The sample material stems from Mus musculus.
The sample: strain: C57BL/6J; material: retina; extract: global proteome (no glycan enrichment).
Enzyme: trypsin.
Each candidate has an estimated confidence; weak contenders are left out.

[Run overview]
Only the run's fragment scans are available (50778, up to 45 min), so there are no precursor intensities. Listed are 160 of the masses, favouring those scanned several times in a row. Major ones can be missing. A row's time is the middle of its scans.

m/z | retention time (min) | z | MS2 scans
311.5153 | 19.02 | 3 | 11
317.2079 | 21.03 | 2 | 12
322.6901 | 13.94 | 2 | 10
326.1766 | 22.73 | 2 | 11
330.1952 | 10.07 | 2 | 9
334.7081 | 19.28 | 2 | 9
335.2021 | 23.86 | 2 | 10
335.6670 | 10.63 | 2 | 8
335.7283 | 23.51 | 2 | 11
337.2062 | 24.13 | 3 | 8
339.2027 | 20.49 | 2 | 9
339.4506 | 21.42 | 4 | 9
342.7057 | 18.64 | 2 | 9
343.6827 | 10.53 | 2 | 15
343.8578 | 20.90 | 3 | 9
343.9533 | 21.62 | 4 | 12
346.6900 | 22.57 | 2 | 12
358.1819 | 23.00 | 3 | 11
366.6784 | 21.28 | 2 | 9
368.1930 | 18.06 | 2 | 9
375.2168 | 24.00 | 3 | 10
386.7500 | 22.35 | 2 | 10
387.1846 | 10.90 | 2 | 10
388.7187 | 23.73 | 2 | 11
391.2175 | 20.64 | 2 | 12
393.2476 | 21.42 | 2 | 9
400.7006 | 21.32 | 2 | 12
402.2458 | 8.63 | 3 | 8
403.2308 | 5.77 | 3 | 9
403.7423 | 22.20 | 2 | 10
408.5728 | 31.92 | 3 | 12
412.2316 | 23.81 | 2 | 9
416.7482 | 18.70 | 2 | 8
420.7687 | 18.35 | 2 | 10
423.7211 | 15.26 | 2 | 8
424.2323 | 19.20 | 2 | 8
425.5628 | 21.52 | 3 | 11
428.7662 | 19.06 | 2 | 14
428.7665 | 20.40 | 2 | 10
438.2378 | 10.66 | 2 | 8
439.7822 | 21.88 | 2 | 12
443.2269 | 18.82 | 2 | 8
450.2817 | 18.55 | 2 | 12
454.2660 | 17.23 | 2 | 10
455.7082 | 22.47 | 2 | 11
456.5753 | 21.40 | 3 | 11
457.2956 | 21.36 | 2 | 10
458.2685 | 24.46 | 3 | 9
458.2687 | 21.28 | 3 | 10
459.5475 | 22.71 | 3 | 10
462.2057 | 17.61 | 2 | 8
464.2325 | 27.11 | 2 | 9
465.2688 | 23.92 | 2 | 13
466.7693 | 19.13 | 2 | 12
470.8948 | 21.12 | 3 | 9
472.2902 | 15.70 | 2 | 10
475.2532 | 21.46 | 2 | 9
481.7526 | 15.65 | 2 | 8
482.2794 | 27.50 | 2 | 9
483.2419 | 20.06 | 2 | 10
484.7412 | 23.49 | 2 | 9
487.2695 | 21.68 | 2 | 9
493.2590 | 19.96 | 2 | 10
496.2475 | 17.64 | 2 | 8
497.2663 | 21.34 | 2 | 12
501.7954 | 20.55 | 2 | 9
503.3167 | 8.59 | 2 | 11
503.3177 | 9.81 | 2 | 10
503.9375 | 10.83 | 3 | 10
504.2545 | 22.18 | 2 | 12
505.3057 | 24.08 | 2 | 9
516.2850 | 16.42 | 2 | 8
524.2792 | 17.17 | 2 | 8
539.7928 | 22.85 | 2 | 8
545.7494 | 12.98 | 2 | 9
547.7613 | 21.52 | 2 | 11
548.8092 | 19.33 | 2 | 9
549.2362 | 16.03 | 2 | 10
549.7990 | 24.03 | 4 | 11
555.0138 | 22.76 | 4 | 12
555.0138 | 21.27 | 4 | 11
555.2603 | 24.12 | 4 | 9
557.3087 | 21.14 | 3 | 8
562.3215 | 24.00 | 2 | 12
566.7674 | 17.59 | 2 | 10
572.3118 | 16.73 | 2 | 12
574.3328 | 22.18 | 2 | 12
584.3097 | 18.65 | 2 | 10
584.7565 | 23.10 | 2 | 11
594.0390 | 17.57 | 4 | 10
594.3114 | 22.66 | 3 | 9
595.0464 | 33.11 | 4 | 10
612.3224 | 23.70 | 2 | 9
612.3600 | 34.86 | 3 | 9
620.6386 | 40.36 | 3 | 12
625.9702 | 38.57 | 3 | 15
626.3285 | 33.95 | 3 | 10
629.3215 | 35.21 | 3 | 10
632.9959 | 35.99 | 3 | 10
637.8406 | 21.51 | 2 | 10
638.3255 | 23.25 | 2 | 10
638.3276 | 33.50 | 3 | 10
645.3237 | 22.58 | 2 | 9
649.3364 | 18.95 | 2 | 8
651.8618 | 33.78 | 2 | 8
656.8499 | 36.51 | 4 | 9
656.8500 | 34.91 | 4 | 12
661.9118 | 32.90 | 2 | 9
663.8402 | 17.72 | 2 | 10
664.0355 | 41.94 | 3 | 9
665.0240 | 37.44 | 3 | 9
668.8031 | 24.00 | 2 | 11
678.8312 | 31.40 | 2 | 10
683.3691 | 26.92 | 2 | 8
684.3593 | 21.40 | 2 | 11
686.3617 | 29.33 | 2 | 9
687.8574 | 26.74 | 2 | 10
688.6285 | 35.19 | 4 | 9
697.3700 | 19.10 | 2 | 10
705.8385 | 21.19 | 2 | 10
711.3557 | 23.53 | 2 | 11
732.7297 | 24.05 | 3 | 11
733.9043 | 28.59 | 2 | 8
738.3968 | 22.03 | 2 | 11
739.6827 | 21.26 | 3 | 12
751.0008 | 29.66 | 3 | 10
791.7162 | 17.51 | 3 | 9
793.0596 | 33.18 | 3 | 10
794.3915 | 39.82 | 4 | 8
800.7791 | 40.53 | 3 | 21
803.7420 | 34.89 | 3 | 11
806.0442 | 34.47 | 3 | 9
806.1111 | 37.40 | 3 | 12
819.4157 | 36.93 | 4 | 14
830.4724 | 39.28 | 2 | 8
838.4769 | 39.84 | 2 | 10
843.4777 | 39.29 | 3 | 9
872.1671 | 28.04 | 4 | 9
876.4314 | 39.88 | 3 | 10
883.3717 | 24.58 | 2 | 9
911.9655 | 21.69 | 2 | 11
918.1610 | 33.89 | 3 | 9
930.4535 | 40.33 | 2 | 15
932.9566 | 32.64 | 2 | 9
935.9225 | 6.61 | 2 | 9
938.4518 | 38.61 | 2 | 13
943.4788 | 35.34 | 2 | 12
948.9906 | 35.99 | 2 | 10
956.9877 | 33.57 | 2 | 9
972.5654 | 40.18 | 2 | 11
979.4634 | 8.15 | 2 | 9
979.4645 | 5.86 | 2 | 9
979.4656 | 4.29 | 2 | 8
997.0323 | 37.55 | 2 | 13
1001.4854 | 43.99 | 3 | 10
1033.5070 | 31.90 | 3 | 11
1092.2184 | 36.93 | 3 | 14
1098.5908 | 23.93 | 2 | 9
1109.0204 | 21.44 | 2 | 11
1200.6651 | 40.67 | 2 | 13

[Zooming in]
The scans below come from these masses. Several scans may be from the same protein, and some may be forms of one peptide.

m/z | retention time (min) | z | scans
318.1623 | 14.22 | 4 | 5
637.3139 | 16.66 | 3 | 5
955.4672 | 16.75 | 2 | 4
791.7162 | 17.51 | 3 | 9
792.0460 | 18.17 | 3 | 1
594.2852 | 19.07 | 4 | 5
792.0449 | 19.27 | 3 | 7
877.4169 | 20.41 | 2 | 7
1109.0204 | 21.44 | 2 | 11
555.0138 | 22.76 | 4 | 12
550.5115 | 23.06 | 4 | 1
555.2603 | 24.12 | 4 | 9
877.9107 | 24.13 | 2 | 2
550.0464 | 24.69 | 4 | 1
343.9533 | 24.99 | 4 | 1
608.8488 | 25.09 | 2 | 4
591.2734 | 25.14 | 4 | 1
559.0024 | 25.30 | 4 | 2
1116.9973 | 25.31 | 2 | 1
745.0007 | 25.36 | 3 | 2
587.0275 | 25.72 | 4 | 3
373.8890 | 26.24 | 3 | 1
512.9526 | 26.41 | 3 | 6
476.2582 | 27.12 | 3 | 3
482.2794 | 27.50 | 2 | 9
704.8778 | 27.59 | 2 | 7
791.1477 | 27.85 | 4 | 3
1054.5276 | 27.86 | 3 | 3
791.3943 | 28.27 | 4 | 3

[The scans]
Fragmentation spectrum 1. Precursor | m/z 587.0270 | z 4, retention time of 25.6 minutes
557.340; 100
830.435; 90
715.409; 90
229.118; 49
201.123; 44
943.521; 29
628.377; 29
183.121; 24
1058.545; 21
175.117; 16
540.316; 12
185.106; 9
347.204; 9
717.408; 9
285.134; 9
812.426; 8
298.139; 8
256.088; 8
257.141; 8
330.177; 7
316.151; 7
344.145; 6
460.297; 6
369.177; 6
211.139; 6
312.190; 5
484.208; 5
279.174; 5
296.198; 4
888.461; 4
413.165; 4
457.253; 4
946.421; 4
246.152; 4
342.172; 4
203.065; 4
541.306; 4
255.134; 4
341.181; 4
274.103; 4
Candidate: KMEIVDDDVPSFHAHGYQEK 50%
From: Beta-crystallin B2 (Crybb2, P62696), if the peptide is right
Assigned peaks: b8 = 946.421
Probably mixed in: LDIDSAPITAR (2+), giving b2 = 229.118 | y3 = 347.204 | y5 = 557.340 | y6 = 628.377 | y7 = 715.409 | y8 = 830.435 | y9 = 943.521 | y10 = 1058.545

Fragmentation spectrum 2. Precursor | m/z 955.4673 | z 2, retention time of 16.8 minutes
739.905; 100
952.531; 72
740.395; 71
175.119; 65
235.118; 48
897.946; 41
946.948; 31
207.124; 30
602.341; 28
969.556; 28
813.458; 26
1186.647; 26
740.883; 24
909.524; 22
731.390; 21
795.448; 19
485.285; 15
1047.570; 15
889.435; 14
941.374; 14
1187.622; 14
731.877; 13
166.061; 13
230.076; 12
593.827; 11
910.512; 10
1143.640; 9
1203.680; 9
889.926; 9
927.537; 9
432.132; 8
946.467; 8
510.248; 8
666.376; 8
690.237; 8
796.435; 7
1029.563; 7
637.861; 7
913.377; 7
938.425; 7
Candidate: DNSDFGAPHPQVQSVRR 99%
From: Beta-crystallin B2 (Crybb2, P62696)
Assigned peaks: y13²⁺ = 739.905 | y8-NH3 = 952.531 | y1 = 175.119 | internal-PH = 235.118 | y16²⁺ = 897.946 | precursor-NH3²⁺ = 946.948 | internal-PH-CO = 207.124 | y10²⁺ = 602.341 | y8 = 969.556 | y10-NH3 = 1186.647 | y13-NH3²⁺ = 731.390 | y8²⁺ = 485.285 | y16-NH3²⁺ = 889.435 | b9 = 941.374 | b2 = 230.076 | y10-NH3²⁺ = 593.827 | y10 = 1203.680 | b4 = 432.132 | precursor-H2O²⁺ = 946.467 | y12²⁺ = 666.376 | b7-NH3 = 690.237 | y11²⁺ = 637.861 | a9 = 913.377

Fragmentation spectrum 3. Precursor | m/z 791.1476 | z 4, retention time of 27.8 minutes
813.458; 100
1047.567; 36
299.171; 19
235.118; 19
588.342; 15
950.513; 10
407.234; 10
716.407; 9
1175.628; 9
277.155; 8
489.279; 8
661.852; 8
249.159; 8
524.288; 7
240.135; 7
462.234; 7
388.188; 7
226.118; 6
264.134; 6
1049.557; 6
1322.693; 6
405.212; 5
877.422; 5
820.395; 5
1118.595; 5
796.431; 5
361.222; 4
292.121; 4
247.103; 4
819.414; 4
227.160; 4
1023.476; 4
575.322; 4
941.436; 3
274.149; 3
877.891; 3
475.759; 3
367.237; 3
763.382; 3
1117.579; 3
Candidate: GLQYLLEKGDYKDNSDFGAPHPQVQSVR 99%
From: Beta-crystallin B2 (Crybb2, P62696)
Assigned peaks: y7 = 813.458 | y9 = 1047.567 | b3 = 299.171 | internal-PH = 235.118 | y5 = 588.342 | y8 = 950.513 | y7²⁺ = 407.234 | y6 = 716.407 | y11 = 1175.628 | internal-YL = 277.155 | y4 = 489.279 | y12²⁺ = 661.852 | internal-YL-CO = 249.159 | y9²⁺ = 524.288 | b4 = 462.234 | internal-PQ = 226.118 | y12 = 1322.693 | internal-LQY = 405.212 | y16²⁺ = 877.422 | y10 = 1118.595 | y7-NH3 = 796.431 | y3 = 361.222 | b14²⁺ = 819.414 | b5 = 575.322 | y8²⁺ = 475.759 | b10 = 1117.579

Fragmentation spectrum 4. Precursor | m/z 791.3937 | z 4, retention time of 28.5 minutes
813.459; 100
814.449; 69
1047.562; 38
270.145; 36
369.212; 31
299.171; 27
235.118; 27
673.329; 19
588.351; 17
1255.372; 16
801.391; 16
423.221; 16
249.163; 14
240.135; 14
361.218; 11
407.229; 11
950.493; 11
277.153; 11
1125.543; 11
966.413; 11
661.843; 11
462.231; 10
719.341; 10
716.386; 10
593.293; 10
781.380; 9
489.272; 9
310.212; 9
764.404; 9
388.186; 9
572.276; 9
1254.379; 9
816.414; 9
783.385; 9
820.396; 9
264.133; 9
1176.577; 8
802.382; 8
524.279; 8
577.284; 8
Relative to scan 3, the neutral mass is about 0.98 Da heavier. The peaks in common include that scan's y4, y5, y7, y7²⁺, y8, y9, y9²⁺ and y12²⁺.
Candidate: GLQYLLEKGDYKDN[Deamidated]SDFGAPHPQVQSVR 75% / GLQYLLEKGDYKDNSDFGAPHPQVQSVR as its M+1 isotope 5%
Either deamidation, or the instrument picked a heavier isotope.
From: Beta-crystallin B2 (Crybb2, P62696), if the peptide is right
Assigned peaks under the best match: y7 = 813.459 | y9 = 1047.562 | b3 = 299.171 | y5 = 588.351 | y3 = 361.218 | y7²⁺ = 407.229 | y8 = 950.493 | y12²⁺ = 661.843 | b4 = 462.231 | y4 = 489.272 | y15²⁺ = 820.396 | y9²⁺ = 524.279

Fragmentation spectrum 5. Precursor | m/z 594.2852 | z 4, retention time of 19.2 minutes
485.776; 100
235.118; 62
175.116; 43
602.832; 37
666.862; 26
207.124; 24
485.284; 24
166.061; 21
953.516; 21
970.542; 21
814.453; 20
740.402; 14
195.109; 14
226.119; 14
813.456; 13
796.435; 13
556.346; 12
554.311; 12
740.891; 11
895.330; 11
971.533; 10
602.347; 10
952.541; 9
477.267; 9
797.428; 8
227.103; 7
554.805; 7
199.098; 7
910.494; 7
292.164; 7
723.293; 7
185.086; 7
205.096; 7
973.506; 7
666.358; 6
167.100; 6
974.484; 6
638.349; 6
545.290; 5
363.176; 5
Candidate: GDYKDNSDFGAPHPQVQ[Deamidated]SVRR 45% / GDYKDNSDFGAPHPQ[Deamidated]VQSVRR 40%
The doubt is over which residue is modified.
From: Beta-crystallin B2 (Crybb2, P62696)
Assigned peaks under the best match: y8²⁺ = 485.776 | internal-PH = 235.118 | y1 = 175.116 | y10²⁺ = 602.832 | y12²⁺ = 666.862 | internal-PH-CO = 207.124 | y8-NH3 = 953.516 | y8 = 970.542 | y13²⁺ = 740.402 | internal-PQ = 226.119 | y9²⁺ = 554.311 | y8-H2O = 952.541 | y8-NH3²⁺ = 477.267 | internal-YK = 292.164 | internal-FG = 205.096 | y11²⁺ = 638.349 | internal-HPQ = 363.176

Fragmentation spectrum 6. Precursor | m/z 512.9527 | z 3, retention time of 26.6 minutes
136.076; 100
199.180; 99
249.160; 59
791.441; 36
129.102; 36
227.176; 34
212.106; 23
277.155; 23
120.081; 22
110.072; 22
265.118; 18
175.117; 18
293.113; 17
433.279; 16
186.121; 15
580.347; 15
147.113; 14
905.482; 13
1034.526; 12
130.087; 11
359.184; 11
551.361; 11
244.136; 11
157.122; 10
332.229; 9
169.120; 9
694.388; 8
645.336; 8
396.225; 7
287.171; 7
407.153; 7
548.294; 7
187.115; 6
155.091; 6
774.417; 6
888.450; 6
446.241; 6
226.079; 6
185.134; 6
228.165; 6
Candidate: IILYENPNFTGKK 99%
From: Beta-crystallin B2 (Crybb2, P62696)
Assigned peaks: Imm-Y = 136.076 | a2 = 199.180 | internal-LY-CO = 249.160 | y7 = 791.441 | y1-H2O = 129.102 | b2 = 227.176 | internal-LY = 277.155 | Imm-F = 120.081 | internal-YE-CO = 265.118 | internal-YE = 293.113 | y4 = 433.279 | y5 = 580.347 | y1 = 147.113 | y8 = 905.482 | y9 = 1034.526 | y1-NH3 = 130.087 | y3 = 332.229 | y6 = 694.388 | internal-PNFTGK = 645.336 | y7²⁺ = 396.225 | internal-TGK = 287.171 | y7-NH3 = 774.417 | y8-NH3 = 888.450

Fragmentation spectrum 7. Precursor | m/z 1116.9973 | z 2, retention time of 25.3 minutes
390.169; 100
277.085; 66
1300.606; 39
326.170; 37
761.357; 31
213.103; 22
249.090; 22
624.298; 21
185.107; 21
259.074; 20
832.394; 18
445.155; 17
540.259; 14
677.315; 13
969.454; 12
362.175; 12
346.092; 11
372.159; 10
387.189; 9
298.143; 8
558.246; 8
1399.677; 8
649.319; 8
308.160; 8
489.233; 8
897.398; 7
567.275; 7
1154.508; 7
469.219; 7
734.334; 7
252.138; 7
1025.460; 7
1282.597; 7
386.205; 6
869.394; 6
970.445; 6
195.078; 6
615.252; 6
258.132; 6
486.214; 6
Candidate: M[Oxidation]EIVDDDVPSFHAHGYQEK 99%
From: Beta-crystallin B2 (Crybb2, P62696)
Assigned peaks: b3 = 390.169 | b2 = 277.085 | y11 = 1300.606 | b3-CH4SO = 326.170 | y6 = 761.357 | a2 = 249.090 | y5 = 624.298 | b2-H2O = 259.074 | y7 = 832.394 | internal-VDDD = 445.155 | internal-PSFHA = 540.259 | internal-PSFHAH = 677.315 | y8 = 969.454 | a3 = 362.175 | b3-H2O = 372.159 | y3-NH3 = 387.189 | y12 = 1399.677 | b4 = 489.233 | y4 = 567.275 | internal-PSFH = 469.219 | y11-H2O = 1282.597 | y3-H2O = 386.205 | b8-CH4SO = 869.394 | y17-NH3²⁺ = 970.445

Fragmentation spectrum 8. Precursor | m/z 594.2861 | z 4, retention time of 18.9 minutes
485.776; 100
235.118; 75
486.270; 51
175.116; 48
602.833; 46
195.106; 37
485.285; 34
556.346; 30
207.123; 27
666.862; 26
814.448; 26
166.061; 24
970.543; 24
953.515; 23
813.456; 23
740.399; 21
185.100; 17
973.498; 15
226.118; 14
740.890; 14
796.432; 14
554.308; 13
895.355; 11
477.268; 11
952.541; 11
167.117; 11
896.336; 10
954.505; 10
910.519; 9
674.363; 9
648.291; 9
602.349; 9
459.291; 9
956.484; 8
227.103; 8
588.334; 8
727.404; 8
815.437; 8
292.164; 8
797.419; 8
Candidate: GDYKDNSDFGAPHPQVQ[Deamidated]SVRR 50% / GDYKDNSDFGAPHPQ[Deamidated]VQSVRR 35%
The doubt is over which residue is modified.
From: Beta-crystallin B2 (Crybb2, P62696)
Assigned peaks under the best match: y8²⁺ = 485.776 | y1 = 175.116 | y10²⁺ = 602.833 | y12²⁺ = 666.862 | y8 = 970.543 | y8-NH3 = 953.515 | y13²⁺ = 740.399 | internal-GAP = 226.118 | y9²⁺ = 554.308 | b8 = 895.355 | y8-NH3²⁺ = 477.268 | y8-H2O = 952.541

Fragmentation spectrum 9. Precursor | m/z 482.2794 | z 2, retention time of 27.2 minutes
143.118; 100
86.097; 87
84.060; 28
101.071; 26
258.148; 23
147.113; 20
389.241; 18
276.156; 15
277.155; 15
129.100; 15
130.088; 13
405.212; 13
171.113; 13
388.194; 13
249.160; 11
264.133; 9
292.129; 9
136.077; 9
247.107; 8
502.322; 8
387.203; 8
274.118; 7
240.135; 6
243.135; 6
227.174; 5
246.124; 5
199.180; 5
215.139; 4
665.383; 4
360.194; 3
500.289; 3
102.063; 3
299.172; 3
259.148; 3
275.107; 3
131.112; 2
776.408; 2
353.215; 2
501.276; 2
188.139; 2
Candidate: GLQYLLEK 99%
From: Beta-crystallin B2 (Crybb2, P62696)
Assigned peaks: a2 = 143.118 | Imm-L/I = 86.097 | Imm-Q = 101.071 | y2-H2O = 258.148 | y1 = 147.113 | y3 = 389.241 | y2 = 276.156 | internal-YL = 277.155 | y1-NH3 = 130.088 | internal-LQY = 405.212 | b2 = 171.113 | internal-YL-CO = 249.160 | internal-QY-CO = 264.133 | internal-QY = 292.129 | Imm-Y = 136.077 | y4 = 502.322 | internal-LE = 243.135 | internal-LL = 227.174 | internal-LL-CO = 199.180 | internal-LE-CO = 215.139 | y5 = 665.383 | b3 = 299.172 | y6-NH3 = 776.408

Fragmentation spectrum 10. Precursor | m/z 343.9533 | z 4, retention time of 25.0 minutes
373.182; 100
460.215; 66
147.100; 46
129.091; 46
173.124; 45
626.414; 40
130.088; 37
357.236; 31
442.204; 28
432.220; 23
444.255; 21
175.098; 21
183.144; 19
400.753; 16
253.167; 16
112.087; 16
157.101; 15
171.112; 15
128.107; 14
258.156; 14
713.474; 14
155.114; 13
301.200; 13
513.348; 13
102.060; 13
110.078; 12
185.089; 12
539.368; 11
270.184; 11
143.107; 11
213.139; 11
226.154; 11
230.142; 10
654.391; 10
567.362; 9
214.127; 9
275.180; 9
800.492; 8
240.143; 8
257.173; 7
Candidate: RTDSLSSLRPIK 99%
From: Beta-crystallin B2 (Crybb2, P62696)
Assigned peaks: b3 = 373.182 | b4 = 460.215 | y1-NH3 = 130.088 | y6²⁺ = 357.236 | b4-H2O = 442.204 | a4 = 432.220 | internal-SSLR = 444.255 | y7²⁺ = 400.753 | Imm-R-NH3 = 112.087 | b2 = 258.156 | y4 = 513.348 | y7 = 800.492 | b2-H2O = 240.143

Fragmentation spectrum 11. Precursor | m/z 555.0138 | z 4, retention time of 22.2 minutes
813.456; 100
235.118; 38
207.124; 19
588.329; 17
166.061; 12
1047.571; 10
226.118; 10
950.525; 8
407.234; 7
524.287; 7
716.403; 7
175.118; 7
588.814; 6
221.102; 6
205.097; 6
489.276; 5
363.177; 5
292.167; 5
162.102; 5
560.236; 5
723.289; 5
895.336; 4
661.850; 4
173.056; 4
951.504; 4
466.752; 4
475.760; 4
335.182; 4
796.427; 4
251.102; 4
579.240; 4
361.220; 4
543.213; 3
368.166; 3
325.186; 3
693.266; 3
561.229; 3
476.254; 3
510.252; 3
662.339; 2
Relative to scan 3, this peptide measures about 944.54 Da lighter. The peaks in common include that scan's y6, y7, y7²⁺, y8, y8²⁺, y9, y9²⁺ and y12²⁺.
Candidate: GDYKDNSDFGAPHPQVQSVR 99%
From: Beta-crystallin B2 (Crybb2, P62696)
Assigned peaks: y7 = 813.456 | internal-PH = 235.118 | internal-PH-CO = 207.124 | y9 = 1047.571 | internal-PQ = 226.118 | y8 = 950.525 | y7²⁺ = 407.234 | y9²⁺ = 524.287 | y6 = 716.403 | y1 = 175.118 | internal-FG = 205.097 | y4 = 489.276 | internal-HPQ = 363.177 | internal-YK = 292.167 | b8 = 895.336 | y12²⁺ = 661.850 | b2 = 173.056 | y8-H2O²⁺ = 466.752 | y8²⁺ = 475.760 | y7-NH3 = 796.427 | b5 = 579.240 | y3 = 361.220 | internal-PQV = 325.186 | b5-H2O = 561.229

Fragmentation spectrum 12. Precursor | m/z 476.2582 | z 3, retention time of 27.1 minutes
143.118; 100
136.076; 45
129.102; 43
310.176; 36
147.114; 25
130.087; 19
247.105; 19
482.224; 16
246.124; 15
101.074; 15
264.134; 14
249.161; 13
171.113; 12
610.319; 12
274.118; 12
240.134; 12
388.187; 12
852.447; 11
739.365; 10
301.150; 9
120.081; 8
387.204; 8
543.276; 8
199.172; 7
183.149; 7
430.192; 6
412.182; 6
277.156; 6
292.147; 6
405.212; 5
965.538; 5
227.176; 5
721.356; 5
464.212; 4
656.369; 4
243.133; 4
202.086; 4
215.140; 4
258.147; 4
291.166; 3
Compared with scan 9, the neutral mass is about 463.21 Da heavier. Recurring here: scan 9's b2 and y1. Shifted by that mass: scan 9's y2 to 739.365 (y6 here), y3 to 852.447 (y7 here), y4 to 965.538 (y8 here).
Candidate: GLQYLLEKGDYK 99%
From: Beta-crystallin B2 (Crybb2, P62696)
Assigned peaks: a2 = 143.118 | Imm-Y = 136.076 | y1-H2O = 129.102 | y2 = 310.176 | y1 = 147.114 | y1-NH3 = 130.087 | y4 = 482.224 | internal-YL-CO = 249.161 | b2 = 171.113 | y5 = 610.319 | internal-EK-H2O = 240.134 | y7 = 852.447 | y6 = 739.365 | internal-KGD = 301.150 | internal-EKGD = 430.192 | internal-YL = 277.156 | internal-LQY = 405.212 | y8 = 965.538 | internal-LL = 227.176 | y6-H2O = 721.356 | y4-H2O = 464.212 | internal-LE = 243.133 | internal-LE-CO = 215.140 | internal-EK = 258.147

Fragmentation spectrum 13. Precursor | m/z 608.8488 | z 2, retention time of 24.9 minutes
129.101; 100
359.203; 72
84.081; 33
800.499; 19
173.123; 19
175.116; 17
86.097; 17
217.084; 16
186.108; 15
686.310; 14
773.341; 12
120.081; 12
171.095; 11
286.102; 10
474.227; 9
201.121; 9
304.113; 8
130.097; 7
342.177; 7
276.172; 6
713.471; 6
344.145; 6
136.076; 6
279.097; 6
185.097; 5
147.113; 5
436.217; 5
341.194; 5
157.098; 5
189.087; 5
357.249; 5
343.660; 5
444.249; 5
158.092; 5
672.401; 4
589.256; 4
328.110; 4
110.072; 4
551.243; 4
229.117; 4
Compared with scan 10, the neutral mass is about 156.10 Da lighter. The peaks in common include scan 10's y7. Shifted by that mass: scan 10's b3 to 217.084 (b2 here), b4 to 304.113 (b3 here), y4 to 357.249 (y3 here).
Candidate: TDSLSSLRPIK 99%
From: Beta-crystallin B2 (Crybb2, P62696)
Assigned peaks: y1-H2O = 129.101 | Imm-K-NH3 = 84.081 | y7 = 800.499 | Imm-L/I = 86.097 | b2 = 217.084 | b3-H2O = 286.102 | b3 = 304.113 | y6 = 713.471 | y1 = 147.113 | a2 = 189.087 | y3 = 357.249

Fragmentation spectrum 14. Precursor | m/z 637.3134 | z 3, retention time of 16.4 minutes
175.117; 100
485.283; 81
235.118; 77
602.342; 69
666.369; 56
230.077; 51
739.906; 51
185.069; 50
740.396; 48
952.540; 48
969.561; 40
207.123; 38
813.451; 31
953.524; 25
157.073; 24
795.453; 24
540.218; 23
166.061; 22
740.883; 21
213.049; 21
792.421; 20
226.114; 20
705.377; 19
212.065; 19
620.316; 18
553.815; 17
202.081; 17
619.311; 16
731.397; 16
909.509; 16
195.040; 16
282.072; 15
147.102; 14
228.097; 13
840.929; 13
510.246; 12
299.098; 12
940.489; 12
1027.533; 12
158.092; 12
Same neutral mass as scan 2, at another charge and at about the same time. Recurring here: scan 2's b2, y1, y8, y8²⁺, y10²⁺, y12²⁺ and y13²⁺.
Candidate: DNSDFGAPHPQVQSVRR 90%
From: Beta-crystallin B2 (Crybb2, P62696)
Assigned peaks: y1 = 175.117 | y8²⁺ = 485.283 | internal-PH = 235.118 | y10²⁺ = 602.342 | y12²⁺ = 666.369 | b2 = 230.077 | y13²⁺ = 739.906 | y8-NH3 = 952.540 | y8 = 969.561 | internal-PH-CO = 207.123 | b2-NH3 = 213.049 | b2-H2O = 212.065 | y9²⁺ = 553.815 | a2 = 202.081 | y13-NH3²⁺ = 731.397 | y15²⁺ = 840.929 | b3-H2O = 299.098 | y1-NH3 = 158.092

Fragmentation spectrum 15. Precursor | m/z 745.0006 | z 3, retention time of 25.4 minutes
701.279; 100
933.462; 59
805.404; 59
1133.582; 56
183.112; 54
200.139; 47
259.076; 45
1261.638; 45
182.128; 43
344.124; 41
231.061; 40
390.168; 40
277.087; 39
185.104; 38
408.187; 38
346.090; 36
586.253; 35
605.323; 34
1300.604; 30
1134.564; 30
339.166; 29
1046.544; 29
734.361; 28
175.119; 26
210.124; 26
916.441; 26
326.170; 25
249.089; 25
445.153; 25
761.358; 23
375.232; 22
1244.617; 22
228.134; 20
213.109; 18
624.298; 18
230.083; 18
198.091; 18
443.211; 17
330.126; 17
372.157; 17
Same neutral mass as scan 7, in a different charge state and at about the same time. Recurring here: that scan's b2, b3, y5, y6 and y11.
Candidate: M[Oxidation]EIVDDDVPSFHAHGYQEK 90%
From: Beta-crystallin B2 (Crybb2, P62696)
Assigned peaks: b6-H2O = 701.279 | b2-H2O = 259.076 | b3 = 390.168 | b2 = 277.087 | y7-NH3²⁺ = 408.187 | internal-DDD = 346.090 | b5-H2O = 586.253 | y11 = 1300.604 | b3-CH4SO = 326.170 | a2 = 249.089 | internal-VDDD = 445.153 | y6 = 761.358 | y5 = 624.298 | internal-IVDD = 443.211 | b3-H2O = 372.157

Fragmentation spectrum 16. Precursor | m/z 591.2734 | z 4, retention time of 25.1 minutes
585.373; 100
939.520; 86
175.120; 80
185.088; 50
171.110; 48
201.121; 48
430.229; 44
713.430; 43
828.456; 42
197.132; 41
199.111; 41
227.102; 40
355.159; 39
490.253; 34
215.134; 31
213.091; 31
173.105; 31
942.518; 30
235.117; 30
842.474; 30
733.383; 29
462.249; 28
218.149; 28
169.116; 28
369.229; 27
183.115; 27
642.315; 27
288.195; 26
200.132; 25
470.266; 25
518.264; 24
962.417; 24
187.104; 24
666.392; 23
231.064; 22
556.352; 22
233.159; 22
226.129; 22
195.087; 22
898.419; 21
Candidate: no reliable match

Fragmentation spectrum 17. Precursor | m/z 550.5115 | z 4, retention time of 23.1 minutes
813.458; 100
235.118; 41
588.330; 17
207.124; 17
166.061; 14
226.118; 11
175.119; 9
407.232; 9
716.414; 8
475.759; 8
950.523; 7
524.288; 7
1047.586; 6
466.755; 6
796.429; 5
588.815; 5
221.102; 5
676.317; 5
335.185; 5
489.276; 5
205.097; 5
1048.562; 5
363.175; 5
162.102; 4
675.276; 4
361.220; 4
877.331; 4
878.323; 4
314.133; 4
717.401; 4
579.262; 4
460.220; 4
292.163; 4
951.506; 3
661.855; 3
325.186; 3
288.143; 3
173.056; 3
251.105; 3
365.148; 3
Against scan 11, the neutral mass is about 18.01 Da lighter. Shared peaks include that scan's y6, y7, y7²⁺, y8, y8²⁺, y9, y9²⁺ and y12²⁺. Shifted by that mass: scan 11's b8 to 877.331.
Candidate: GDYKD[Dehydrated]NSDFGAPHPQVQSVR 60% / GD[Dehydrated]YKDNSDFGAPHPQVQSVR 10% / GDYKDNSD[Dehydrated]FGAPHPQVQSVR 10%
The doubt is over which residue is modified.
From: Beta-crystallin B2 (Crybb2, P62696), if the peptide is right
Assigned peaks under the best match: y7 = 813.458 | internal-PH = 235.118 | internal-PH-CO = 207.124 | internal-KD[Dehydrated] = 226.118 | y1 = 175.119 | y7²⁺ = 407.232 | y6 = 716.414 | y8²⁺ = 475.759 | y8 = 950.523 | y9²⁺ = 524.288 | y9 = 1047.586 | y8-H2O²⁺ = 466.755 | y7-NH3 = 796.429 | y18³⁺ = 676.317 | y4 = 489.276 | internal-FG = 205.097 | internal-HPQ = 363.175 | b6 = 675.276 | y3 = 361.220 | b8 = 877.331 | internal-YK = 292.163 | y12²⁺ = 661.855 | internal-PQV = 325.186 | b2 = 173.056

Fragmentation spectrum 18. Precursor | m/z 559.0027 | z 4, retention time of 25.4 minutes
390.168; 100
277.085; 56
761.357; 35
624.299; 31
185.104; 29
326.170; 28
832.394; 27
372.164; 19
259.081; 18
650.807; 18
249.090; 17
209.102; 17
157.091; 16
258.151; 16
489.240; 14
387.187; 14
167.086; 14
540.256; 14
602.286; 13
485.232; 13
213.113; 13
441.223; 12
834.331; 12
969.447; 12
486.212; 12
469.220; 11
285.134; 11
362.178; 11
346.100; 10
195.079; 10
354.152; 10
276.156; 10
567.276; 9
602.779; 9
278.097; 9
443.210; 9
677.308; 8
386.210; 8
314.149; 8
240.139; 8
Same neutral mass as scan 7, in a different charge state and at about the same time. The peaks in common include scan 7's b2, b3, b4, y4, y5, y6, y7 and y8.
Candidate: M[Oxidation]EIVDDDVPSFHAHGYQEK 99%
From: Beta-crystallin B2 (Crybb2, P62696)
Assigned peaks: b3 = 390.168 | b2 = 277.085 | y6 = 761.357 | y5 = 624.299 | b3-CH4SO = 326.170 | y7 = 832.394 | b3-H2O = 372.164 | y11²⁺ = 650.807 | a2 = 249.090 | internal-HA = 209.102 | b4 = 489.240 | y3-NH3 = 387.187 | internal-PSFHA = 540.256 | y10²⁺ = 602.286 | y8²⁺ = 485.232 | y8 = 969.447 | internal-HGYQ = 486.212 | internal-PSFH = 469.220 | internal-FH = 285.134 | a3 = 362.178 | y2 = 276.156 | y4 = 567.276 | internal-IVDD = 443.210

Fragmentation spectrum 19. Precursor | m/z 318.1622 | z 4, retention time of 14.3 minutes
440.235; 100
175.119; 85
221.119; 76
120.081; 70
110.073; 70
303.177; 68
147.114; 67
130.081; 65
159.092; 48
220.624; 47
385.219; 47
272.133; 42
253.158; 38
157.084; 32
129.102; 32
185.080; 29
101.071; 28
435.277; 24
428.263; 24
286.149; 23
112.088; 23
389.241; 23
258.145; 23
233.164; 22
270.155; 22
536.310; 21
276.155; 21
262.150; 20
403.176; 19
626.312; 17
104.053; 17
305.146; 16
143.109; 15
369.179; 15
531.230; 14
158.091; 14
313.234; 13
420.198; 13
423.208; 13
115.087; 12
Candidate: IRDMQWHQR 99%
From: Beta-crystallin B2 (Crybb2, P62696)
Assigned peaks: y3 = 440.235 | y1 = 175.119 | Imm-H = 110.073 | y2 = 303.177 | Imm-W = 159.092 | y3²⁺ = 220.624 | b3 = 385.219 | internal-RD = 272.133 | Imm-Q = 101.071 | y2-NH3 = 286.149 | Imm-R-NH3 = 112.088 | internal-RDM = 403.176 | y4 = 626.312 | Imm-M = 104.053 | y4-NH3²⁺ = 305.146 | y5-NH3²⁺ = 369.179 | internal-RDMQ = 531.230 | y1-NH3 = 158.091 | y3-NH3 = 423.208

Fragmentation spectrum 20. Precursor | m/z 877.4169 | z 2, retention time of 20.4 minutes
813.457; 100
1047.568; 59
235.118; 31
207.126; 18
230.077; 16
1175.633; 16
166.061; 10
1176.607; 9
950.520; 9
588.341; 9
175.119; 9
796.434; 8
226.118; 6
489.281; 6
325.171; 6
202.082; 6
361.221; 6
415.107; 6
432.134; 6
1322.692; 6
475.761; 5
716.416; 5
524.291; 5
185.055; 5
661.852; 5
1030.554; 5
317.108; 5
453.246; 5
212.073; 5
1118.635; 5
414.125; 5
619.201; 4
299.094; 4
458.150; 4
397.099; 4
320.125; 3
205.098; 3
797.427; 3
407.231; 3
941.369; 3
Relative to scan 14, this peptide measures about 156.10 Da lighter. Shared peaks include that scan's b2 and y1. Moved by the same mass, divided by the ion's charge: scan 14's y8 to 813.457 (y7 here), y9²⁺ to 475.761 (y8²⁺ here), y10²⁺ to 524.291 (y9²⁺ here), y13²⁺ to 661.852 (y12²⁺ here).
Candidate: DNSDFGAPHPQVQSVR 99%
From: Beta-crystallin B2 (Crybb2, P62696)
Assigned peaks: y7 = 813.457 | y9 = 1047.568 | internal-PH = 235.118 | b2 = 230.077 | y11 = 1175.633 | y8 = 950.520 | y5 = 588.341 | y1 = 175.119 | y7-NH3 = 796.434 | internal-PQ = 226.118 | y4 = 489.281 | a2 = 202.082 | y3 = 361.221 | b4-NH3 = 415.107 | b4 = 432.134 | y12 = 1322.692 | y8²⁺ = 475.761 | y6 = 716.416 | y9²⁺ = 524.291 | y12²⁺ = 661.852 | y9-NH3 = 1030.554 | b3 = 317.108 | internal-PQVQ = 453.246 | b4-H2O = 414.125 | b6-NH3 = 619.201 | b3-H2O = 299.094 | internal-DFG = 320.125 | internal-FG = 205.098 | b9 = 941.369

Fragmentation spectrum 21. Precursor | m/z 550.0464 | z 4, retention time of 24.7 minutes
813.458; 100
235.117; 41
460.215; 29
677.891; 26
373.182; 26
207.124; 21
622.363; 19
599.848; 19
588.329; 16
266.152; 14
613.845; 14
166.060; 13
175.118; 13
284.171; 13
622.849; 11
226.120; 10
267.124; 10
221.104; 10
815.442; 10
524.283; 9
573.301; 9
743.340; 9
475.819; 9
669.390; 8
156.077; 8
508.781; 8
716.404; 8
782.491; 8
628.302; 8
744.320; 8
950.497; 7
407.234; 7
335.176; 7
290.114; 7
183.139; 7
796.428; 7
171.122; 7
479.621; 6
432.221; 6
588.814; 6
Candidate: RTDSLSSLRPIKVDSQEHK as its M+1 isotope 80% / RTDSLSSLRPIKVDSQ[Deamidated]EHK 5%
Either deamidation, or the instrument picked a heavier isotope.
From: Beta-crystallin B2 (Crybb2, P62696)
Assigned peaks under the best match: b4 = 460.215 | b12²⁺ = 677.891 | b3 = 373.182 | b11²⁺ = 613.845 | y2 = 284.171 | b5 = 573.301 | b9²⁺ = 508.781 | y12-H2O²⁺ = 716.404 | y5 = 628.302 | a4 = 432.221

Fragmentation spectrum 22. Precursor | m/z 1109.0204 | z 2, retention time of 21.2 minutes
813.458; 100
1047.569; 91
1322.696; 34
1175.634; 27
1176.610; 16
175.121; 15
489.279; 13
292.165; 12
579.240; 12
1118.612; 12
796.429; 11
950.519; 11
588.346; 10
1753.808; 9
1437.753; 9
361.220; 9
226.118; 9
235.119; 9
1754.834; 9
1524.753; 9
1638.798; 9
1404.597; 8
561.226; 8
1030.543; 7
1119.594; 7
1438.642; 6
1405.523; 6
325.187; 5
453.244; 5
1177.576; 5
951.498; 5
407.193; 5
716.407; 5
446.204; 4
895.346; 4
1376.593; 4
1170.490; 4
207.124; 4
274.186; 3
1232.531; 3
Same neutral mass as scan 11, in a different charge state. Shared peaks include scan 11's b8, y1, y3, y4, y6, y7, y8 and y9.
Candidate: GDYKDNSDFGAPHPQVQSVR 99%
From: Beta-crystallin B2 (Crybb2, P62696)
Assigned peaks: y7 = 813.458 | y9 = 1047.569 | y12 = 1322.696 | y11 = 1175.634 | y1 = 175.121 | y4 = 489.279 | internal-YK = 292.165 | b5 = 579.240 | y10 = 1118.612 | y7-NH3 = 796.429 | y8 = 950.519 | y5 = 588.346 | y16 = 1753.808 | y3 = 361.220 | internal-PQ = 226.118 | internal-PH = 235.119 | y14 = 1524.753 | y15 = 1638.798 | b13 = 1404.597 | b5-H2O = 561.226 | y9-NH3 = 1030.543 | internal-PQV = 325.187 | internal-PQVQ = 453.244 | internal-DYK = 407.193 | y6 = 716.407 | b4-H2O = 446.204 | b8 = 895.346 | a13 = 1376.593 | internal-PH-CO = 207.124 | y2 = 274.186

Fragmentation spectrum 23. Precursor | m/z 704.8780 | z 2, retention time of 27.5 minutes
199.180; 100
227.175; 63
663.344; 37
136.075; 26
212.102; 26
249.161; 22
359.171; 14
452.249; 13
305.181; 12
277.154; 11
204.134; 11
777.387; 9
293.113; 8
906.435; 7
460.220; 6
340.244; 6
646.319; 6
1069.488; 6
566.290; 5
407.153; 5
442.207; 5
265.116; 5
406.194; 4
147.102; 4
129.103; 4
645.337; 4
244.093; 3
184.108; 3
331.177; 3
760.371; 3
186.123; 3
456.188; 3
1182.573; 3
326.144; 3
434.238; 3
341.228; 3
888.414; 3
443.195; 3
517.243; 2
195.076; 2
Against scan 6, this peptide measures about 128.09 Da lighter. Shared peaks include that scan's b2. Shifted by that mass: that scan's y3 to 204.134 (y2 here), y4 to 305.181 (y3 here), y5 to 452.249 (y4 here), y6 to 566.290 (y5 here), y7 to 663.344 (y6 here).
Candidate: IILYENPNFTGK 99%
From: Beta-crystallin B2 (Crybb2, P62696)
Assigned peaks: a2 = 199.180 | b2 = 227.175 | y6 = 663.344 | Imm-Y = 136.075 | internal-NP = 212.102 | internal-LY-CO = 249.161 | internal-PNF = 359.171 | y4 = 452.249 | y3 = 305.181 | internal-LY = 277.154 | y2 = 204.134 | y7 = 777.387 | internal-YE = 293.113 | y8 = 906.435 | internal-PNFT = 460.220 | y6-NH3 = 646.319 | y9 = 1069.488 | y5 = 566.290 | internal-YEN = 407.153 | internal-YE-CO = 265.116 | internal-LYE = 406.194 | y1-H2O = 129.103 | y6-H2O = 645.337 | internal-EN = 244.093 | internal-NP-CO = 184.108 | y2-H2O = 186.123 | y10 = 1182.573 | internal-NPN = 326.144 | y4-H2O = 434.238 | y8-H2O = 888.414 | internal-PNFTG = 517.243

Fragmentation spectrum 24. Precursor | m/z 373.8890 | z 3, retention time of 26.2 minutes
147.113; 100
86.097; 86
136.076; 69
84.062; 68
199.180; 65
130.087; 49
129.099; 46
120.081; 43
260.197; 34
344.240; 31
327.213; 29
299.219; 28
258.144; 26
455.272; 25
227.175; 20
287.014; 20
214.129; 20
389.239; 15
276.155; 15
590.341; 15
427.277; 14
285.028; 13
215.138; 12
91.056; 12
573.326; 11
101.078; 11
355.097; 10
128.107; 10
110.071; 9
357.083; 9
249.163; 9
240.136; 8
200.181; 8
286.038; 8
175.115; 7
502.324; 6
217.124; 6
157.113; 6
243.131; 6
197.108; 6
Compared with scan 9, the neutral mass is about 156.10 Da heavier. The peaks in common include that scan's y1, y2, y3 and y4. Shifted by that mass: that scan's b2 to 327.213 (b3 here), b3 to 455.272 (b4 here).
Candidate: RGLQYLLEK 99%
From: Beta-crystallin B2 (Crybb2, P62696)
Assigned peaks: y1 = 147.113 | Imm-L/I = 86.097 | Imm-Y = 136.076 | internal-LL-CO = 199.180 | y1-NH3 = 130.087 | b3 = 327.213 | a3 = 299.219 | y2-H2O = 258.144 | b4 = 455.272 | internal-LL = 227.175 | b2 = 214.129 | y3 = 389.239 | y2 = 276.155 | a4 = 427.277 | internal-LE-CO = 215.138 | y4 = 502.324 | internal-LE = 243.131

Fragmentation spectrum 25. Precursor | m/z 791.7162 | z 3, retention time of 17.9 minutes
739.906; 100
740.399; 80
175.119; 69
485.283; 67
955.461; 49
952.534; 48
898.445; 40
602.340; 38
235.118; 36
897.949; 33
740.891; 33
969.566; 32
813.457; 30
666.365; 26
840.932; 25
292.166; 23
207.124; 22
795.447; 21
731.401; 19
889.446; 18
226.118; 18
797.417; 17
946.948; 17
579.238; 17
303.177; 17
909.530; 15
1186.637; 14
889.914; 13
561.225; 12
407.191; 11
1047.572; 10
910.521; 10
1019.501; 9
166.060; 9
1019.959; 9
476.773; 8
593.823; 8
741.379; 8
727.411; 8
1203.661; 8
Against scan 22, the neutral mass is about 156.10 Da heavier. Recurring here: scan 22's b5 and y1. Shifted by that mass: that scan's y7 to 969.566 (y8 here), y9 to 1203.661 (y10 here).
Candidate: GDYKDNSDFGAPHPQVQSVRR 99%
From: Beta-crystallin B2 (Crybb2, P62696)
Assigned peaks: y13²⁺ = 739.906 | y1 = 175.119 | y8²⁺ = 485.283 | y17²⁺ = 955.461 | y8-NH3 = 952.534 | y16²⁺ isotope = 898.445 | y10²⁺ = 602.340 | internal-PH = 235.118 | y16²⁺ = 897.949 | y8 = 969.566 | y12²⁺ = 666.365 | y15²⁺ = 840.932 | internal-YK = 292.166 | internal-PH-CO = 207.124 | y13-NH3²⁺ = 731.401 | y16-NH3²⁺ = 889.446 | internal-PQ = 226.118 | y14²⁺ = 797.417 | y17-NH3²⁺ = 946.948 | b5 = 579.238 | y10-NH3 = 1186.637 | b5-H2O = 561.225 | internal-DYK = 407.191 | y18²⁺ = 1019.501 | y8-NH3²⁺ = 476.773 | y10-NH3²⁺ = 593.823 | y6-NH3 = 727.411 | y10 = 1203.661

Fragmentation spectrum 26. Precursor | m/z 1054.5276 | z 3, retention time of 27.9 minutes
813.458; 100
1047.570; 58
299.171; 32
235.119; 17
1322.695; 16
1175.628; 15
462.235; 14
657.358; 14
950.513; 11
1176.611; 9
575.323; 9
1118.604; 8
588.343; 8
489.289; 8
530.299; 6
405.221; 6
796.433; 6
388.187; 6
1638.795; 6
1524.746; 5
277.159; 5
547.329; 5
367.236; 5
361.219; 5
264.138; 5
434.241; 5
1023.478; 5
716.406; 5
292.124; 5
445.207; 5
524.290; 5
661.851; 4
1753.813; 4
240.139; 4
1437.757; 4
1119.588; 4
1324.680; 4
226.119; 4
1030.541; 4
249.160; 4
The same neutral mass as scan 3, in a different charge state and at about the same time. Recurring here: scan 3's y7, y8, y9, y9²⁺, y10, y11, y12 and y12²⁺.
Candidate: GLQYLLEKGDYKDNSDFGAPHPQVQSVR 99%
From: Beta-crystallin B2 (Crybb2, P62696)
Assigned peaks: y7 = 813.458 | y9 = 1047.570 | b3 = 299.171 | internal-PH = 235.119 | y12 = 1322.695 | y11 = 1175.628 | b4 = 462.235 | y8 = 950.513 | b5 = 575.323 | y10 = 1118.604 | y5 = 588.343 | y7-NH3 = 796.433 | y15 = 1638.795 | y14 = 1524.746 | y3 = 361.219 | a4 = 434.241 | y6 = 716.406 | b4-NH3 = 445.207 | y9²⁺ = 524.290 | y12²⁺ = 661.851 | y16 = 1753.813 | internal-PQ = 226.119 | y9-NH3 = 1030.541

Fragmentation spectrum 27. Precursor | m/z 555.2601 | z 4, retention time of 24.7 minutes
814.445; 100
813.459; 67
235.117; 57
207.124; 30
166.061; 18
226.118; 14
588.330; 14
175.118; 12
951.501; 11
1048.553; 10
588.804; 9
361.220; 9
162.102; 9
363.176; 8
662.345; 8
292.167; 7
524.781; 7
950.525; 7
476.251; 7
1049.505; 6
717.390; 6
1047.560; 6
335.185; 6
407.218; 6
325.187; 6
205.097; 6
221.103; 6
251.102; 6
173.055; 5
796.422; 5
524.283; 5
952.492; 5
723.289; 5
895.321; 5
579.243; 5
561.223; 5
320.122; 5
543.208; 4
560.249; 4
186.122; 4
Relative to scan 22, this peptide measures about 0.99 Da heavier. Shared peaks include that scan's b5, y1 and y3. Shifted by that mass: scan 22's y6 to 717.390, y7 to 814.445, y8 to 951.501, y9 to 1048.553.
Candidate: GDYKDNSDFGAPHPQVQ[Deamidated]SVR 50% / GDYKDNSDFGAPHPQ[Deamidated]VQSVR 45%
The doubt is over which residue is modified.
From: Beta-crystallin B2 (Crybb2, P62696)
Assigned peaks under the best match: y7 = 814.445 | internal-GAP = 226.118 | y1 = 175.118 | y8 = 951.501 | y9 = 1048.553 | y11²⁺ = 588.804 | y3 = 361.220 | internal-HPQ = 363.176 | y12²⁺ = 662.345 | y9²⁺ = 524.781 | y8²⁺ = 476.251 | y6 = 717.390 | internal-PQV = 325.187 | b2 = 173.055 | y7-H2O = 796.422 | b5 = 579.243 | b5-H2O = 561.223 | internal-DFG = 320.122

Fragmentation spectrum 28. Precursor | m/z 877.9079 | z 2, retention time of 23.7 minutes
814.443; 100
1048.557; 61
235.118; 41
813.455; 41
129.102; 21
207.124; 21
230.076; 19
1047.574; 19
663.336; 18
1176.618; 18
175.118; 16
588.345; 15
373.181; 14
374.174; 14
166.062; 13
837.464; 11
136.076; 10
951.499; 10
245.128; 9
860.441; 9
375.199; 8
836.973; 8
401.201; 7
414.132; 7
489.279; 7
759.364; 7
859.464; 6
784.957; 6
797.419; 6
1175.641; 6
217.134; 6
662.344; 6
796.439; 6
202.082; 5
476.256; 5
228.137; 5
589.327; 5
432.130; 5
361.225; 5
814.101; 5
Relative to scan 20, the neutral mass is about 0.98 Da heavier. Recurring here: that scan's b2, b4, y1, y3, y4 and y5. Moved by the same mass, divided by the ion's charge: that scan's y7 to 814.443, y8 to 951.499, y8²⁺ to 476.256, y9 to 1048.557, y11 to 1176.618.
Candidate: DNSDFGAPHPQ[Deamidated]VQSVR 90%
From: Beta-crystallin B2 (Crybb2, P62696)
Assigned peaks: y7 = 814.443 | y9 = 1048.557 | internal-PH = 235.118 | internal-PH-CO = 207.124 | b2 = 230.076 | y11 = 1176.618 | y1 = 175.118 | y5 = 588.345 | y8 = 951.499 | b4-H2O = 414.132 | y4 = 489.279 | y7-NH3 = 797.419 | y12²⁺ = 662.344 | y7-H2O = 796.439 | a2 = 202.082 | y8²⁺ = 476.256 | b4 = 432.130 | y3 = 361.225

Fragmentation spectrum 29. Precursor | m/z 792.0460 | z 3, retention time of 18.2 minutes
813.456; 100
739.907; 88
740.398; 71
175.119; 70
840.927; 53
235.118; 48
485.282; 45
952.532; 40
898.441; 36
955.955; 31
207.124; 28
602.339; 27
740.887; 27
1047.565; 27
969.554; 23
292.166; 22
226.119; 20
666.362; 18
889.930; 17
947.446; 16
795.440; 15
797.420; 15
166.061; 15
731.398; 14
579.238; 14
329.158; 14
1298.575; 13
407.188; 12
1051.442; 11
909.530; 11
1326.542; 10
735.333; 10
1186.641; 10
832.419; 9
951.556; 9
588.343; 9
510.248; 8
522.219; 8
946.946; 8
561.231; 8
Relative to scan 25, the neutral mass is about 0.99 Da heavier. Recurring here: that scan's y1, y8, y8²⁺, y10²⁺, y12²⁺, y13²⁺, y14²⁺ and y15²⁺. Moved by the same mass, divided by the ion's charge: that scan's y16²⁺ to 898.441, y17²⁺ to 955.955.
Candidate: GDYKDN[Deamidated]SDFGAPHPQVQSVRR 90%
From: Beta-crystallin B2 (Crybb2, P62696)
Assigned peaks: y13²⁺ = 739.907 | y1 = 175.119 | y15²⁺ = 840.927 | internal-PH = 235.118 | y8²⁺ = 485.282 | y8-NH3 = 952.532 | y16²⁺ = 898.441 | y17²⁺ = 955.955 | internal-PH-CO = 207.124 | y10²⁺ = 602.339 | y8 = 969.554 | internal-YK = 292.166 | internal-PQ = 226.119 | y12²⁺ = 666.362 | y16-NH3²⁺ = 889.930 | y17-NH3²⁺ = 947.446 | y14²⁺ = 797.420 | b5 = 579.238 | internal-DYK = 407.188 | y10-NH3 = 1186.641 | y15-NH3²⁺ = 832.419 | y8-H2O = 951.556 | internal-DYKD = 522.219 | y17-H2O²⁺ = 946.946 | b5-H2O = 561.231

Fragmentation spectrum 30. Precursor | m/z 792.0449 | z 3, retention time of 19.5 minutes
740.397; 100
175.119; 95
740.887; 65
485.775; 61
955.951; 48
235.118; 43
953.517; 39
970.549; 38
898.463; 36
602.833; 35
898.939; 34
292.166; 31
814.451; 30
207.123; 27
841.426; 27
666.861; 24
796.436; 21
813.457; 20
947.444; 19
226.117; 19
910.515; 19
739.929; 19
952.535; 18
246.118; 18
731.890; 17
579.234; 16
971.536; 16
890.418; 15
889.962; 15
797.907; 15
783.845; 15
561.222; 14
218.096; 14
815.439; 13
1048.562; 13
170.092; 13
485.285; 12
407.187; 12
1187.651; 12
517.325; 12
The same precursor as scan 29. A modification may sit on another residue here, which would move the fragments between the two sites. Recurring here: that scan's b5, y1 and y17²⁺.
Candidate: GDYKDNSDFGAPHPQVQ[Deamidated]SVRR 65% / GDYKDNSDFGAPHPQ[Deamidated]VQSVRR 30%
The doubt is over which residue is modified.
From: Beta-crystallin B2 (Crybb2, P62696)
Assigned peaks under the best match: y13²⁺ = 740.397 | y1 = 175.119 | y8²⁺ = 485.775 | y17²⁺ = 955.951 | internal-PH = 235.118 | y8-NH3 = 953.517 | y8 = 970.549 | y10²⁺ = 602.833 | internal-YK = 292.166 | internal-PH-CO = 207.123 | y15²⁺ = 841.426 | y12²⁺ = 666.861 | y17-NH3²⁺ = 947.444 | internal-PQ = 226.117 | y8-H2O = 952.535 | y13-NH3²⁺ = 731.890 | b5 = 579.234 | y14²⁺ = 797.907 | b5-H2O = 561.222 | y4 = 517.325

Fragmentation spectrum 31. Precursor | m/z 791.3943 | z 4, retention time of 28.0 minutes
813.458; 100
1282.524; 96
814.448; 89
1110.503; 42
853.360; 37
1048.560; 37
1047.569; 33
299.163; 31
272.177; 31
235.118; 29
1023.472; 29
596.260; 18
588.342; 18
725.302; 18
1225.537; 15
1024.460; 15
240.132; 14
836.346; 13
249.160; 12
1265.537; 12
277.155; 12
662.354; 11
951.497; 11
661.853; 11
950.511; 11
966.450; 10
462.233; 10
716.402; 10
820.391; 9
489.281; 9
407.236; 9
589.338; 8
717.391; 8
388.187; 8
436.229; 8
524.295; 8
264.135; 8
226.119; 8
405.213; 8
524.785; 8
Relative to scan 3, this peptide measures about 0.99 Da heavier. The peaks in common include that scan's y5, y6, y7, y7²⁺, y8, y9, y9²⁺ and y12²⁺.
Candidate: GLQYLLEKGDYKDN[Deamidated]SDFGAPHPQVQSVR 75%
From: Beta-crystallin B2 (Crybb2, P62696), if the peptide is right
Assigned peaks: y7 = 813.458 | y9 = 1047.569 | y18²⁺ = 1023.472 | y5 = 588.342 | y12²⁺ isotope = 662.354 | y12²⁺ = 661.853 | y8 = 950.511 | b4 = 462.233 | y6 = 716.402 | y15²⁺ = 820.391 | y4 = 489.281 | y7²⁺ = 407.236 | y9²⁺ = 524.295 | internal-GAP = 226.119 | internal-LQY = 405.213

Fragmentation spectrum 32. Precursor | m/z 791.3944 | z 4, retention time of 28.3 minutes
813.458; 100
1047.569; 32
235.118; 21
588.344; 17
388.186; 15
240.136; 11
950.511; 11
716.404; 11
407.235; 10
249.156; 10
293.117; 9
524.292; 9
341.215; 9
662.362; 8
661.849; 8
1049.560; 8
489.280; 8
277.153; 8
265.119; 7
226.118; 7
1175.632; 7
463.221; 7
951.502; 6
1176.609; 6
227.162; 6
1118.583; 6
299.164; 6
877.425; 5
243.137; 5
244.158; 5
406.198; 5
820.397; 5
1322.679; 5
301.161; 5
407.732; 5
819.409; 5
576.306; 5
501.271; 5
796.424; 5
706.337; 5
Compared with scan 3, this peptide measures about 0.99 Da heavier. The peaks in common include that scan's y7²⁺, y8, y9, y9²⁺, y11, y12, y12²⁺ and y16²⁺. Moved by the same mass: scan 3's b4 to 463.221, b5 to 576.306, b10 to 1118.583.
Candidate: GLQ[Deamidated]YLLEKGDYKDNSDFGAPHPQVQSVR 85%
From: Beta-crystallin B2 (Crybb2, P62696)
Assigned peaks: y7 = 813.458 | y9 = 1047.569 | internal-PH = 235.118 | y5 = 588.344 | y8 = 950.511 | y6 = 716.404 | y7²⁺ = 407.235 | y9²⁺ = 524.292 | y12²⁺ = 661.849 | y4 = 489.280 | internal-YL = 277.153 | internal-PQ = 226.118 | y11 = 1175.632 | b4 = 463.221 | b10 = 1118.583 | y16²⁺ = 877.425 | internal-LQ[Deamidated] = 243.137 | internal-LQ[Deamidated]Y = 406.198 | y12 = 1322.679 | b5 = 576.306 | y7-NH3 = 796.424

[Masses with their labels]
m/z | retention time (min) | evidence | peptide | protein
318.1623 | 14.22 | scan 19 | IRDMQWHQR | Crybb2
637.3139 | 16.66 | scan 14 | DNSDFGAPHPQVQSVRR | Crybb2
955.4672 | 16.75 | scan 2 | DNSDFGAPHPQVQSVRR | Crybb2
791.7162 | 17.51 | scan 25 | GDYKDNSDFGAPHPQVQSVRR | Crybb2
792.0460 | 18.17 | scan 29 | GDYKDN[Deamidated]SDFGAPHPQVQSVRR | Crybb2
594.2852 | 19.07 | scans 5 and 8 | GDYKDNSDFGAPHPQVQ[Deamidated]SVRR (site uncertain) | Crybb2
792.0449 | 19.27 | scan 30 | GDYKDNSDFGAPHPQVQ[Deamidated]SVRR (site uncertain) | Crybb2
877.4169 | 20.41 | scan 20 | DNSDFGAPHPQVQSVR | Crybb2
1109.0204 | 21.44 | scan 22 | GDYKDNSDFGAPHPQVQSVR | Crybb2
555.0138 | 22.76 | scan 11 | GDYKDNSDFGAPHPQVQSVR | Crybb2
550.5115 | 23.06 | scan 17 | GDYKD[Dehydrated]NSDFGAPHPQVQSVR (uncertain) | Crybb2, if the peptide is right
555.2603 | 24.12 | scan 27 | GDYKDNSDFGAPHPQVQ[Deamidated]SVR (site uncertain) | Crybb2
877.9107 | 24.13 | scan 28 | DNSDFGAPHPQ[Deamidated]VQSVR | Crybb2
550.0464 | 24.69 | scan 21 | RTDSLSSLRPIKVDSQEHK as its M+1 isotope (uncertain) | Crybb2
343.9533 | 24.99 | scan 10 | RTDSLSSLRPIK | Crybb2
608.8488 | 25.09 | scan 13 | TDSLSSLRPIK | Crybb2
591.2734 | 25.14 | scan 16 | unlabelled | -
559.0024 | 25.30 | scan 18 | M[Oxidation]EIVDDDVPSFHAHGYQEK | Crybb2
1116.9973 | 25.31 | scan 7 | M[Oxidation]EIVDDDVPSFHAHGYQEK | Crybb2
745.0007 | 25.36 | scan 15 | M[Oxidation]EIVDDDVPSFHAHGYQEK | Crybb2
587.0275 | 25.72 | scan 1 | KMEIVDDDVPSFHAHGYQEK (only a guess) | Crybb2, if the peptide is right
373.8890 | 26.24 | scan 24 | RGLQYLLEK | Crybb2
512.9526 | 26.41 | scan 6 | IILYENPNFTGKK | Crybb2
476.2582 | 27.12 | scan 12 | GLQYLLEKGDYK | Crybb2
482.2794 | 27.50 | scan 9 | GLQYLLEK | Crybb2
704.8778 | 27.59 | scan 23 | IILYENPNFTGK | Crybb2
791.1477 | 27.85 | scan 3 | GLQYLLEKGDYKDNSDFGAPHPQVQSVR | Crybb2
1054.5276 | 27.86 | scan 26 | GLQYLLEKGDYKDNSDFGAPHPQVQSVR | Crybb2
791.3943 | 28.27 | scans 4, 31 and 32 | GLQ[Deamidated]YLLEKGDYKDNSDFGAPHPQVQSVR | Crybb2

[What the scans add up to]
- Scans 2, 3, 5, 6, 7, 8, 9, 10, 11, 12, 13, 14, 15, 18, 19, 20, 21, 22, 23, 24, 25, 26, 27, 28, 29, 30 and 32: 15 peptides of Beta-crystallin B2 (Crybb2, P62696). These scans cover residues 90-140 and 160-198 of its 205 residues. Scans 1, 4, 17 and 31 may belong here too.